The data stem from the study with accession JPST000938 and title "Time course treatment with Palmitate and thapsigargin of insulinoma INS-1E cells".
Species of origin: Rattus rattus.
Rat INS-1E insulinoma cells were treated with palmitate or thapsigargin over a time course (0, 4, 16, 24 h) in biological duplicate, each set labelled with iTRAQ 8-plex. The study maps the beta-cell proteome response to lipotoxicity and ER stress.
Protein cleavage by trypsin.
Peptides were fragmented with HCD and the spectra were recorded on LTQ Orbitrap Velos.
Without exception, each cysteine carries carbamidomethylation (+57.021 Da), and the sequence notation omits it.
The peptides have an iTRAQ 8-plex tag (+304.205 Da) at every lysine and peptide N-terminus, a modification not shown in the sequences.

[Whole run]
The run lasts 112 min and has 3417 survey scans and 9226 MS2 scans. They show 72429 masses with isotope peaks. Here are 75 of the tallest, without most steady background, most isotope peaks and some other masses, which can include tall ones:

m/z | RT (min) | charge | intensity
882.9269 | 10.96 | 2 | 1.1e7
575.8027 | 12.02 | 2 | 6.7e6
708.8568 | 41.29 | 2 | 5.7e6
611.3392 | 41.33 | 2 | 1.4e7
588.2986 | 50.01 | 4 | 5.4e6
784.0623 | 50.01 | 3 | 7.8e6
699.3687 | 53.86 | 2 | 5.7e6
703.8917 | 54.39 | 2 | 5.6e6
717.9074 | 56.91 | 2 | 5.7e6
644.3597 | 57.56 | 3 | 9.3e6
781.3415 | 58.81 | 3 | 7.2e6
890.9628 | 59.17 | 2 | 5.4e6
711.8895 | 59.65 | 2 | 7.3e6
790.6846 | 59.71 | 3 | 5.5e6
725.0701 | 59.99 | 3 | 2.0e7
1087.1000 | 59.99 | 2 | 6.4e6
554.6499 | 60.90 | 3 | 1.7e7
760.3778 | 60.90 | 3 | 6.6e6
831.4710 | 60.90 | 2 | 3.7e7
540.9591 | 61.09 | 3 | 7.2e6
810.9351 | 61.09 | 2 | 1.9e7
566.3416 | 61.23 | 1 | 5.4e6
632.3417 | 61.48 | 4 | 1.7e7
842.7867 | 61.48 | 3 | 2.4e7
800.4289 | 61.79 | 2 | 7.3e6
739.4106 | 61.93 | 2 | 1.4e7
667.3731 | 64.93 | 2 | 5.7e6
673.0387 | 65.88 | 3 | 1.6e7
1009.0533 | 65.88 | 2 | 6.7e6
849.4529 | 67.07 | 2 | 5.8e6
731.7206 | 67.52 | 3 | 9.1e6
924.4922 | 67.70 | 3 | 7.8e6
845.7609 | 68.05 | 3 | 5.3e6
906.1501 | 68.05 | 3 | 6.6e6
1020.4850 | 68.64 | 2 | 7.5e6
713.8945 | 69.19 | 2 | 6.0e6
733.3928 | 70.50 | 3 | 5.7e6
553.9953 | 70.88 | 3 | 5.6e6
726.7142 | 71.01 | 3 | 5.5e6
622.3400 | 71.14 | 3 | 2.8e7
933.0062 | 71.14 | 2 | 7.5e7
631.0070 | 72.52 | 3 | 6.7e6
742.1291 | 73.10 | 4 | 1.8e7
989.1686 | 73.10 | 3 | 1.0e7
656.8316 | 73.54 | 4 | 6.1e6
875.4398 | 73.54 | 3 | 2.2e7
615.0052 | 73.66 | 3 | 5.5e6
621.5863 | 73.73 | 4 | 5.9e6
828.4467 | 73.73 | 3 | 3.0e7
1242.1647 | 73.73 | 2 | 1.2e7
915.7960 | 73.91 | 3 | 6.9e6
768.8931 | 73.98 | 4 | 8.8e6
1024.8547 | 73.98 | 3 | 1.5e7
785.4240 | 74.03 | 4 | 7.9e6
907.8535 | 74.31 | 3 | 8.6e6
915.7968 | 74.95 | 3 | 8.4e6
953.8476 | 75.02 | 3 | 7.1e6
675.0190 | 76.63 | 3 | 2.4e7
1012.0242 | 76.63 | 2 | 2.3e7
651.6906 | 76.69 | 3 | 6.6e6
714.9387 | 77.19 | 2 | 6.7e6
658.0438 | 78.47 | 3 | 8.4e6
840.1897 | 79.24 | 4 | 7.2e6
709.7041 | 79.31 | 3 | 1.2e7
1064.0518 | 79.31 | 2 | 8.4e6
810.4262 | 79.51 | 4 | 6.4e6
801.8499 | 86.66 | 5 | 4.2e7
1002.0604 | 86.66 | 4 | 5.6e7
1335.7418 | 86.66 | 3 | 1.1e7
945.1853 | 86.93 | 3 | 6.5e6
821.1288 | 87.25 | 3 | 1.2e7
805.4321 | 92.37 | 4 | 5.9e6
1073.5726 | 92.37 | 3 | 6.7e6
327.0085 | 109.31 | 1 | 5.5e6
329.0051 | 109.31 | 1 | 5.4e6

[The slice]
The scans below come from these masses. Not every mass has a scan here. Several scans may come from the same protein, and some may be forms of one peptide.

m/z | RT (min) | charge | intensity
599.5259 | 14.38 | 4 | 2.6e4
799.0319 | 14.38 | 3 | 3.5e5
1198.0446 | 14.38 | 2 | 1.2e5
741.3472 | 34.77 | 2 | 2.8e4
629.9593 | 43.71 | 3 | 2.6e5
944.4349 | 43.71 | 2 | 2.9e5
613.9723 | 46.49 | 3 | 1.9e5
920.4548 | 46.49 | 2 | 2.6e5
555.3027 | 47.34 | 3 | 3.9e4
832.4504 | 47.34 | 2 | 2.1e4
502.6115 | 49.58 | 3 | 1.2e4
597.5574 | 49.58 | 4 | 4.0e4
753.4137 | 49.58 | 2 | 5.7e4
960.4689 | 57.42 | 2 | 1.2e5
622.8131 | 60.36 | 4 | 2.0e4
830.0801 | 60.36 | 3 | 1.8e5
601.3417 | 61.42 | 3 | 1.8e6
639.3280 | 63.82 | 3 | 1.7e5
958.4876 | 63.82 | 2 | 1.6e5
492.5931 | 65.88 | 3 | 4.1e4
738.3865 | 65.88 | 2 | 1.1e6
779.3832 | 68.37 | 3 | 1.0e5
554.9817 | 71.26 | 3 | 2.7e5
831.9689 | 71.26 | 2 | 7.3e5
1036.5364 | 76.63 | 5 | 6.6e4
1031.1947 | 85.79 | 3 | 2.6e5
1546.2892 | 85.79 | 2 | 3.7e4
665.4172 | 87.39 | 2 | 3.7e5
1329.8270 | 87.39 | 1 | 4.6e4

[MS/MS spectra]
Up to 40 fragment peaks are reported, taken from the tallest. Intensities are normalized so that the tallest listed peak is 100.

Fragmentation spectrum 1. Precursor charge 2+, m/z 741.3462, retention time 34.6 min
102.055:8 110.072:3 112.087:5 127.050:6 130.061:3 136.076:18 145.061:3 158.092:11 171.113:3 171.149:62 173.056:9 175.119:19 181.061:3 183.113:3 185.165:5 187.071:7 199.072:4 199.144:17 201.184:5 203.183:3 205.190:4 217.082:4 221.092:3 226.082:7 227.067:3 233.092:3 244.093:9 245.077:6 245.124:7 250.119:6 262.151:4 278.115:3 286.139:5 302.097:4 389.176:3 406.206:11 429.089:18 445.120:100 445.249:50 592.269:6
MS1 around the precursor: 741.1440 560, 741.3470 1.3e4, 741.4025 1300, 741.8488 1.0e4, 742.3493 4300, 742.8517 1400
Call: no confident match

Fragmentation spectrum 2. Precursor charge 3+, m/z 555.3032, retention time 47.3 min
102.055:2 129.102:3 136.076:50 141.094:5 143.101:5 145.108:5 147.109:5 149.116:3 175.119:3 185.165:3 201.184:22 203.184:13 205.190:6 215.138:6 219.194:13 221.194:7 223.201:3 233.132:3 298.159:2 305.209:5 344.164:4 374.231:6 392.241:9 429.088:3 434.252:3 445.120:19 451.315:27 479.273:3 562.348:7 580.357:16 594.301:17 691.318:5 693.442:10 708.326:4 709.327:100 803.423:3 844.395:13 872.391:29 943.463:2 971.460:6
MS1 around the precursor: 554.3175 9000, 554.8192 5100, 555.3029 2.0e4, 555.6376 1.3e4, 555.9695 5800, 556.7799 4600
Call: SSDDYVLEK
Estimated confidence: high, 99%
Lower-ranked matches: n/a
Protein: DNA excision repair protein ERCC-6 (Ercc6, A0A0G2JTU1, Rattus norvegicus)
Explained peaks: 102.06 imm. E, 136.08 imm. Y, 305.21 intact tag, 392.24 b1, 451.32 y1, 479.27 b2, 562.35 y2-H2O, 580.36 y2, 594.30 b3, 691.32 b4-H2O, 693.44 y3, 709.33 b4, 844.40 a5, 872.39 b5, 943.46 a6, 971.46 b6

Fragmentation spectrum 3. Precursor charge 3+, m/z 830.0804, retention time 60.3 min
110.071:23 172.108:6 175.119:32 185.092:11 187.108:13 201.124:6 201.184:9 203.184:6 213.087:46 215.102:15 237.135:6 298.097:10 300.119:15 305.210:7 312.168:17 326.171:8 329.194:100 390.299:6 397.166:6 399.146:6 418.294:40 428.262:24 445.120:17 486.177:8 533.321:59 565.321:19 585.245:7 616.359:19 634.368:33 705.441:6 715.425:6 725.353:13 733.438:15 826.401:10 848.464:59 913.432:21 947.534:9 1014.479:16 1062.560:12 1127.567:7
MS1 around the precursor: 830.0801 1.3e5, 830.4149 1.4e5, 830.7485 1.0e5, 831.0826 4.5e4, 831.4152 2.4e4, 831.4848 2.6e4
Call: LDTVDVDSPDLTSTCHVPGR
Estimated confidence: high, 99%
Lower-ranked matches: n/a
Protein: E3 ubiquitin-protein ligase TRIM21 (Trim21, D4ACF2, Rattus norvegicus)
Explained peaks: 110.07 imm. H, 175.12 y1, 185.09 SP internal, 187.11 VD-CO internal, 201.12 TV internal, 213.09 PD internal, 215.10 VD internal, 237.14 HV internal, 298.10 CH internal, 300.12 DSP internal, 305.21 intact tag, 312.17 y3-NH3, 326.17 PDL internal, 329.19 y3, 390.30 a1, 397.17 CHV internal, 399.15 TCH internal, 418.29 b1, 428.26 y4, 486.18 STCH internal, 533.32 b2, 565.32 y5, 616.36 b3-H2O, 634.37 b3, 705.44 a4, 715.43 b4-H2O, 725.35 y6, 733.44 b4, 826.40 y7, 848.46 b5, 913.43 y8, 947.53 b6, 1014.48 y9, 1062.56 b7, 1127.57 y10

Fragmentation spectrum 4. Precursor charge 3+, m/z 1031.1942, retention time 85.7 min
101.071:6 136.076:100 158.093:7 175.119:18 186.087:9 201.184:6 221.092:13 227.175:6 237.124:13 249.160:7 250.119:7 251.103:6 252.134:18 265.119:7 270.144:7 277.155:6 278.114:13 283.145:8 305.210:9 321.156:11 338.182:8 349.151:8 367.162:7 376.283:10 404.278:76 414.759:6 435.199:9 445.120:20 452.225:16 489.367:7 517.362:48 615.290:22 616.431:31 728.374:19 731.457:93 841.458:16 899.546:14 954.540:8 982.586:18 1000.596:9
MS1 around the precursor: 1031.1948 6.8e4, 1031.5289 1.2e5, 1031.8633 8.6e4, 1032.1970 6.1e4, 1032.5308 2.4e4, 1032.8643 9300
Call: VLVDPATYGQFYGGDSYIILYNYR
Estimated confidence: high, 99%
Lower-ranked matches: n/a
Protein: Gelsolin (Gsn, Q68FP1, Rattus norvegicus)
Explained peaks: 101.07 imm. Q, 136.08 imm. Y, 158.09 y1-NH3, 175.12 y1, 186.09 GQ internal, 221.09 YG internal, 227.18 II internal, 237.12 TY-CO internal, 249.16 YI-CO internal, 250.12 YN-CO internal, 251.10 SY internal, 252.13 PAT-H2O internal, 265.12 TY internal, 270.14 PAT internal, 277.16 YI internal, 278.11 YN internal, 305.21 intact tag, 321.16 y2-NH3, 338.18 y2, 349.15 YGQ internal, 376.28 a1, 404.28 b1, 435.20 y3-NH3, 452.23 y3, 489.37 a2, 517.36 b2, 615.29 y4, 616.43 b3, 728.37 y5, 731.46 b4, 841.46 y6, 899.55 b6, 954.54 y7, 982.59 b7-H2O, 1000.60 b7

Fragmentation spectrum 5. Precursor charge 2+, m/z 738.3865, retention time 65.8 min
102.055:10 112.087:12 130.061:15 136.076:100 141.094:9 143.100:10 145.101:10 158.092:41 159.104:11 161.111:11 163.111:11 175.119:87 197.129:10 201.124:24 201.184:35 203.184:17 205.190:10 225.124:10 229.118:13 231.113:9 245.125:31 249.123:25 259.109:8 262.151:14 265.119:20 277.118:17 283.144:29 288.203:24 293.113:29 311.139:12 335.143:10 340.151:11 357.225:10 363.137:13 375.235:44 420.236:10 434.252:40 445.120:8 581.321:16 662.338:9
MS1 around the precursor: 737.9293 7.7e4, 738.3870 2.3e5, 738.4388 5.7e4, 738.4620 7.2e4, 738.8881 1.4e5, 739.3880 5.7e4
Call: EFYELDLSR
Estimated confidence: high, 99%
Lower-ranked matches: n/a
Protein: MAD2L1 binding protein (Mad2l1bp, A6JIT6, Rattus norvegicus)
Explained peaks: 102.06 imm. E, 112.09 imm. R-NH3, 136.08 imm. Y, 158.09 y1-NH3, 175.12 y1, 201.12 LS internal, 229.12 LD internal, 245.13 y2-NH3, 262.15 y2, 265.12 YE-CO internal, 283.14 FY-CO internal, 293.11 YE internal, 311.14 FY internal, 357.23 y3-H2O, 375.24 y3, 434.25 b1, 581.32 b2

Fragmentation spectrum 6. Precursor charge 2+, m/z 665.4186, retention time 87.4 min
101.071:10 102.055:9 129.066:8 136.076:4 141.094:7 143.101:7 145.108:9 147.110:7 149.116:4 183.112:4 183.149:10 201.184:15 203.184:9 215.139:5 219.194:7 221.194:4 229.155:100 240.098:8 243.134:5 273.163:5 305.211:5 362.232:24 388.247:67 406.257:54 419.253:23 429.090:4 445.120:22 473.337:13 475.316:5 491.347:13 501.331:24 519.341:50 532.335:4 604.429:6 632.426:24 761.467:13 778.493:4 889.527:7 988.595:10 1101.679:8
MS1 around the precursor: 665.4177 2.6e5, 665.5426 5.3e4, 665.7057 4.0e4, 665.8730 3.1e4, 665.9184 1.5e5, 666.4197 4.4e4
Call: TILEQVLPI
Estimated confidence: high, 99%
Lower-ranked matches: n/a
Protein: DnaJ heat shock protein family (Hsp40) member B1 (Dnajb1, D3ZUU5, Rattus norvegicus)
Explained peaks: 101.07 imm. Q, 102.06 imm. E, 215.14 LE-CO internal, 229.16 y2, 243.13 LE internal, 305.21 intact tag, 406.26 b1, 491.35 a2, 501.33 b2-H2O, 519.34 b2, 604.43 a3, 632.43 b3, 761.47 b4, 889.53 b5, 988.60 b6, 1101.68 b7

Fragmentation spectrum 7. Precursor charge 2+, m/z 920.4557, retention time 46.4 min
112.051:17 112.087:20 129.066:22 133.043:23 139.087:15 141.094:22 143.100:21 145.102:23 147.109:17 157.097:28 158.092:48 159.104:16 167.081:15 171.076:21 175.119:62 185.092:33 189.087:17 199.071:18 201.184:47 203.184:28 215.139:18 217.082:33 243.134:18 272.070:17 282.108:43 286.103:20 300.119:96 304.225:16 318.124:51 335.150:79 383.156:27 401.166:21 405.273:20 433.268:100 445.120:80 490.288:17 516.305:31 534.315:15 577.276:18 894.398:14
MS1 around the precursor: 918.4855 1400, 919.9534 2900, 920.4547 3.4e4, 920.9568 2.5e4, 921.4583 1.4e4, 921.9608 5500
Call: QTLPSDTSELECR
Estimated confidence: high, 99%
Lower-ranked matches: n/a
Protein: Wiskott-Aldrich syndrome protein family member (Wasf2, Q5FWU0, Rattus norvegicus)
Explained peaks: 112.09 imm. R-NH3, 133.04 imm. C(cam), 158.09 y1-NH3, 175.12 y1, 282.11 PSD-H2O internal, 300.12 PSD internal, 318.12 y2-NH3, 335.15 y2, 401.17 PSDT internal, 405.27 a1, 433.27 b1, 516.31 b2-H2O, 534.32 b2, 577.28 y4, 894.40 y7

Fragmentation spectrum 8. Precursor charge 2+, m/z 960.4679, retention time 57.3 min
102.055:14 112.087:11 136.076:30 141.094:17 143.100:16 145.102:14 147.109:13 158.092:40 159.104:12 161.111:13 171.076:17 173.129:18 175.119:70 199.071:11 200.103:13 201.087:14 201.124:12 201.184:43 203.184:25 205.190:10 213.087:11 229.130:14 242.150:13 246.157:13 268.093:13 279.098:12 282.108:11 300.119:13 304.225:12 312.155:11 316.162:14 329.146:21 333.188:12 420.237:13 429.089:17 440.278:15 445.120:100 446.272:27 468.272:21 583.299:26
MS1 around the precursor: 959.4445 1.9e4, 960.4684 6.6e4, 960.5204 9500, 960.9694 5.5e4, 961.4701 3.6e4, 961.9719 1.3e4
Call: YDSM(ox)ESIQAELSAR
Estimated confidence: fairly high, 90%
Lower-ranked matches: n/a
Protein: eEF1A lysine and N-terminal methyltransferase (Mettl13, A0A8I5ZV13, Rattus norvegicus)
Explained peaks: 102.06 imm. E, 112.09 imm. R-NH3, 136.08 imm. Y, 158.09 y1-NH3, 175.12 y1, 229.13 y2-NH3, 246.16 y2, 316.16 y3-NH3, 329.15 QAE internal, 333.19 y3, 440.28 a1, 446.27 y4, 468.27 b1, 583.30 b2

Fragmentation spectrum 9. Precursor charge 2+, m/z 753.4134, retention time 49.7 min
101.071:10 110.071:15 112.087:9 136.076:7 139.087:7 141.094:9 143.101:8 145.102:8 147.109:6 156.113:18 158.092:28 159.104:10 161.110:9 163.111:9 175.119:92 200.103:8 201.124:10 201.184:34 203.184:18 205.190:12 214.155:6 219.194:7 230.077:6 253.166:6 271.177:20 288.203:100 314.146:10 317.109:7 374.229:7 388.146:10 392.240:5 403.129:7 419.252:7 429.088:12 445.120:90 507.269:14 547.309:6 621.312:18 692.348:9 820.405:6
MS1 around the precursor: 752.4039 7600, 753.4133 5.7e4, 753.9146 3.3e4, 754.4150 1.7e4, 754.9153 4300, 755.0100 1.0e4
Call: SDNAQIVADIR
Estimated confidence: high, 99%
Lower-ranked matches: n/a
Protein: DNA-binding protein SMUBP-2 (Ighmbp2, Q9EQN5, Rattus norvegicus)
Explained peaks: 101.07 imm. Q, 112.09 imm. R-NH3, 158.09 y1-NH3, 175.12 y1, 200.10 AQ internal, 230.08 DN internal, 271.18 y2-NH3, 288.20 y2, 314.15 NAQ internal, 392.24 b1, 507.27 b2, 621.31 b3, 692.35 b4, 820.41 b5

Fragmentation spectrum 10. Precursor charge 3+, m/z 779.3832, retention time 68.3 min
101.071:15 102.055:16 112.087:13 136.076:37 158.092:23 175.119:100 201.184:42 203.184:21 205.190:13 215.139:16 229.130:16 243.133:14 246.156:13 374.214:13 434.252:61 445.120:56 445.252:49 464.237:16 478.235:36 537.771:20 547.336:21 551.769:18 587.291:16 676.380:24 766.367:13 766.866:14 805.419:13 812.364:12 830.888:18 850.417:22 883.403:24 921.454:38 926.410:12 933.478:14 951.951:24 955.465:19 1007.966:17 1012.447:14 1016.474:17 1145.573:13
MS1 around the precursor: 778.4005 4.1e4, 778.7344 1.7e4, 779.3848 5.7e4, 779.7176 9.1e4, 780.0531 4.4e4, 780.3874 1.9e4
Call: no peptide assigned

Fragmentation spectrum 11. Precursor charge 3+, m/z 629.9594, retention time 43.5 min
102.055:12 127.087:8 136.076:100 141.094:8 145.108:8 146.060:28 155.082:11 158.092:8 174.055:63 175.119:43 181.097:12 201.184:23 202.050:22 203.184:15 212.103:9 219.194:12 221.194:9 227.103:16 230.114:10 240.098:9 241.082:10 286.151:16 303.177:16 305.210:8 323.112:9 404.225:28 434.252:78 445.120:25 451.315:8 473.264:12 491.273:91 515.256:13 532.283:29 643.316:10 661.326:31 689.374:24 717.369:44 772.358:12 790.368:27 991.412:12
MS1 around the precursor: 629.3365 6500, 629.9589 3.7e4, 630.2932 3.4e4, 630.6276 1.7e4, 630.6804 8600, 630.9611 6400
Call: EGPEYW(diox)EEQTQR
Estimated confidence: fairly high, 90%
Lower-ranked matches: n/a
Protein: Protein involved in peptide presentation (RT1.Ag, P70527, Rattus norvegicus)
Explained peaks: 102.06 imm. E, 127.09 GP-CO internal, 136.08 imm. Y, 155.08 GP internal, 158.09 y1-NH3, 175.12 y1, 212.10 QT-H2O internal, 227.10 PE internal, 230.11 QT internal, 286.15 y2-NH3, 303.18 y2, 305.21 intact tag, 404.23 y3, 434.25 b1, 473.26 b2-H2O, 491.27 b2, 515.26 y4-NH3, 532.28 y4, 643.32 y5-H2O, 661.33 y5, 689.37 a4, 717.37 b4, 772.36 y6-H2O, 790.37 y6, 991.41 y7-NH3

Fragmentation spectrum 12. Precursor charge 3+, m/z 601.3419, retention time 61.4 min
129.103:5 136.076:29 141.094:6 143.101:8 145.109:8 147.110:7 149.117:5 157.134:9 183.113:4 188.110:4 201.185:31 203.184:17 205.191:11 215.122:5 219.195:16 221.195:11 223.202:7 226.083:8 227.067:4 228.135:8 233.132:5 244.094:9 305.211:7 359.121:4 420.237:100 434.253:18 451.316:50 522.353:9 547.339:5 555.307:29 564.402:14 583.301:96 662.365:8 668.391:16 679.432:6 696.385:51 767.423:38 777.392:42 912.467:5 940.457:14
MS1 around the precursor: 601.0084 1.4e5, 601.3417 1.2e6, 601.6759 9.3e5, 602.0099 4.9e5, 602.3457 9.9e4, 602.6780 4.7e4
Call: DYIALNEDLK
Estimated confidence: medium, 80%
Lower-ranked matches: DYLALNEDLK [very low, 20%]
I/L variants: identical fragment masses.
Protein: Protein involved in peptide presentation (RT1.Ag, P70527, Rattus norvegicus) (or a close relative)
Explained peaks, taking the likeliest candidate: 136.08 imm. Y, 226.08 NE-H2O internal, 228.14 LN internal, 244.09 NE internal, 305.21 intact tag, 359.12 NED internal, 420.24 b1, 451.32 y1, 555.31 a2, 564.40 y2, 583.30 b2, 668.39 a3, 679.43 y3, 696.39 b3, 767.42 b4

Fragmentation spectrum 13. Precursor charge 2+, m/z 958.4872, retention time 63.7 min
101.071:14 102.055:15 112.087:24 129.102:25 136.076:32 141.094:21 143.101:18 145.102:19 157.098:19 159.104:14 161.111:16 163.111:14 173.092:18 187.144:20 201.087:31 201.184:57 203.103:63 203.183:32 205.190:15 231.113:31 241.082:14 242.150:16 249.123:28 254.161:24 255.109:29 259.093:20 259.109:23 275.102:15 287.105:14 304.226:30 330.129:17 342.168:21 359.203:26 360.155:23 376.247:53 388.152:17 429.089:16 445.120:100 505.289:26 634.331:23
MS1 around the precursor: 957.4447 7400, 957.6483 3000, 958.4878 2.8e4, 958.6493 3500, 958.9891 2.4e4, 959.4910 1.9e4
Call: AEEFTLQYGVDRPS
Estimated confidence: fairly high, 90%
Lower-ranked matches: n/a
Protein: Ubiquitin/ISG15-conjugating enzyme E2 L6 (Ube2l6, Q4V8J2, Rattus norvegicus)
Explained peaks: 101.07 imm. Q, 102.06 imm. E, 112.09 imm. R-NH3, 136.08 imm. Y, 203.10 y2, 359.20 y3, 376.25 b1, 505.29 b2, 634.33 b3

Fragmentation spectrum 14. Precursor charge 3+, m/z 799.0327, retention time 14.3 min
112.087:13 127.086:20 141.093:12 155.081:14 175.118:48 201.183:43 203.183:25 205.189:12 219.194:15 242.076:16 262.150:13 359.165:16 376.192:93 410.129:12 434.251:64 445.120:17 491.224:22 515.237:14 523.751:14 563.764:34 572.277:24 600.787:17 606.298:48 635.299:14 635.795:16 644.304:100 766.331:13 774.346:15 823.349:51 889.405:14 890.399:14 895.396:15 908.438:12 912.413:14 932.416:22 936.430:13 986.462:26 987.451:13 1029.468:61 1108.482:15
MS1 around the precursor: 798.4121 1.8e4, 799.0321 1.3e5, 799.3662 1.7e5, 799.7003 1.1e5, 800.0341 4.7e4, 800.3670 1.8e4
Call: EGDCGLGDSGPPGTSGRDNSR
Estimated confidence: high, 99%
Lower-ranked matches: n/a
Protein: Carboxypeptidase D (Cpd, Q9JHW1, Rattus norvegicus)
Explained peaks: 112.09 imm. R-NH3, 127.09 GP-CO internal, 155.08 GP internal, 175.12 y1, 262.15 y2, 359.17 y3-NH3, 376.19 y3, 434.25 b1, 491.22 y4, 515.24 y10-NH3 2+, 523.75 y10 2+, 563.76 y11-NH3 2+, 572.28 y11 2+, 600.79 y12 2+, 606.30 b3, 635.30 y13-H2O 2+, 635.80 y13-NH3 2+, 644.30 y13 2+, 766.33 b4, 774.35 y7-NH3, 823.35 b5, 895.40 y18 2+, 908.44 a6, 932.42 y9-NH3, 936.43 b6, 1029.47 y10-NH3, 1108.48 b8

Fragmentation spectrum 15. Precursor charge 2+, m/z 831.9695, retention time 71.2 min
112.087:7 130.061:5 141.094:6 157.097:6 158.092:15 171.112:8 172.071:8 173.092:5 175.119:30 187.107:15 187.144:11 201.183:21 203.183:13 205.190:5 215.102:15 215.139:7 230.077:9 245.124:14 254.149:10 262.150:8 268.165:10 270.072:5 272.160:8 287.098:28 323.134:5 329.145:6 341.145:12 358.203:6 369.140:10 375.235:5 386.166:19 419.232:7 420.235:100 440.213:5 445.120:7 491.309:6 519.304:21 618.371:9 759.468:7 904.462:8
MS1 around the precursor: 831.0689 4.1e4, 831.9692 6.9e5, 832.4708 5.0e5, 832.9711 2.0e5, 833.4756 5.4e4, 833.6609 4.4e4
Call: DVVGNDVATILSR
Estimated confidence: high, 99%
Lower-ranked matches: n/a
Protein: Wiskott-Aldrich syndrome protein family member (Wasf2, Q5FWU0, Rattus norvegicus)
Explained peaks: 112.09 imm. R-NH3, 157.10 VG internal, 158.09 y1-NH3, 171.11 VA internal, 172.07 GN internal, 173.09 AT internal, 175.12 y1, 187.11 DV-CO internal, 187.14 TI-CO internal, 215.10 DV internal, 215.14 TI internal, 230.08 ND internal, 245.12 y2-NH3, 254.15 VAT-H2O internal, 262.15 y2, 272.16 VAT internal, 287.10 GND internal, 329.15 NDV internal, 358.20 y3-NH3, 375.24 y3, 386.17 VGND internal, 420.24 b1, 491.31 a2, 519.30 b2, 618.37 b3, 759.47 y7, 904.46 b6

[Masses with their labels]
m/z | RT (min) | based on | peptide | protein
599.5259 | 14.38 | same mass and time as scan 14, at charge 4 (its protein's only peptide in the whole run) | EGDCGLGDSGPPGTSGRDNSR | Cpd (rests on one peptide)
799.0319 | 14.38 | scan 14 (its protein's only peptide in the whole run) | EGDCGLGDSGPPGTSGRDNSR | Cpd (rests on one peptide)
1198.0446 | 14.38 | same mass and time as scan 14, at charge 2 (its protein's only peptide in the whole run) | EGDCGLGDSGPPGTSGRDNSR | Cpd (rests on one peptide)
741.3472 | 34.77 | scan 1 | no label | -
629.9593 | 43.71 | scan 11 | EGPEYW(diox)EEQTQR | RT1.Ag
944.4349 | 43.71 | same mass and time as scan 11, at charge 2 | EGPEYW(diox)EEQTQR | RT1.Ag
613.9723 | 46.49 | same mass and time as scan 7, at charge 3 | QTLPSDTSELECR | Wasf2
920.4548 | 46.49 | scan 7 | QTLPSDTSELECR | Wasf2
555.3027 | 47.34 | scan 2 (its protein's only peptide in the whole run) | SSDDYVLEK | Ercc6 (rests on one peptide)
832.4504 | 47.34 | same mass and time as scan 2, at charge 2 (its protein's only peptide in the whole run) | SSDDYVLEK | Ercc6 (rests on one peptide)
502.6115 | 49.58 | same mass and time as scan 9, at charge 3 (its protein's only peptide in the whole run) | SDNAQIVADIR | Ighmbp2 (rests on one peptide)
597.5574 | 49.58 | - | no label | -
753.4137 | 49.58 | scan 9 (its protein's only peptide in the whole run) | SDNAQIVADIR | Ighmbp2 (rests on one peptide)
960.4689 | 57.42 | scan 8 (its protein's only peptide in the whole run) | YDSM(ox)ESIQAELSAR | Mettl13 (rests on one peptide)
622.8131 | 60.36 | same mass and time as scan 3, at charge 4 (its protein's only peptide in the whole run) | LDTVDVDSPDLTSTCHVPGR | Trim21 (rests on one peptide)
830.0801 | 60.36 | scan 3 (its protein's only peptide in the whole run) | LDTVDVDSPDLTSTCHVPGR | Trim21 (rests on one peptide)
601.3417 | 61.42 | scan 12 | DYIALNEDLK (I or L uncertain) | RT1.Ag (or a close relative)
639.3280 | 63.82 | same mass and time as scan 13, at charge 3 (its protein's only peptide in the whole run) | AEEFTLQYGVDRPS | Ube2l6 (rests on one peptide)
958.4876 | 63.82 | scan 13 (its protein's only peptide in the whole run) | AEEFTLQYGVDRPS | Ube2l6 (rests on one peptide)
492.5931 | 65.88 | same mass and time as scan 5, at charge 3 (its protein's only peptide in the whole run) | EFYELDLSR | Mad2l1bp (rests on one peptide)
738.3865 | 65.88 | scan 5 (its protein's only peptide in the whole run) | EFYELDLSR | Mad2l1bp (rests on one peptide)
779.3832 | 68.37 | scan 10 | no label | -
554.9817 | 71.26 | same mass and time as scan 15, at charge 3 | DVVGNDVATILSR | Wasf2
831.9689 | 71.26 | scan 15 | DVVGNDVATILSR | Wasf2
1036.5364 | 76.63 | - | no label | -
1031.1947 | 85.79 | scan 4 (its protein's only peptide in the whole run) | VLVDPATYGQFYGGDSYIILYNYR | Gsn (rests on one peptide)
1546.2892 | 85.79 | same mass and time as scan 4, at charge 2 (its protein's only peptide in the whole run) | VLVDPATYGQFYGGDSYIILYNYR | Gsn (rests on one peptide)
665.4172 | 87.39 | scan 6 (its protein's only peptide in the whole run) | TILEQVLPI | Dnajb1 (rests on one peptide)
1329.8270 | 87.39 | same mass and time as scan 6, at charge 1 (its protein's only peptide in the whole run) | TILEQVLPI | Dnajb1 (rests on one peptide)

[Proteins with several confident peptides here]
- Scans 7 and 15: 2 peptides of Wiskott-Aldrich syndrome protein family member (Wasf2, Q5FWU0, Rattus norvegicus). These scans cover residues 16-28 and 462-474 of its 497 residues.
- Scans 11 and 12: 2 peptides of Protein involved in peptide presentation (RT1.Ag, P70527, Rattus norvegicus). These scans cover residues 55-66 and 122-131 of its 345 residues. 1 of the peptides could also come from a close relative.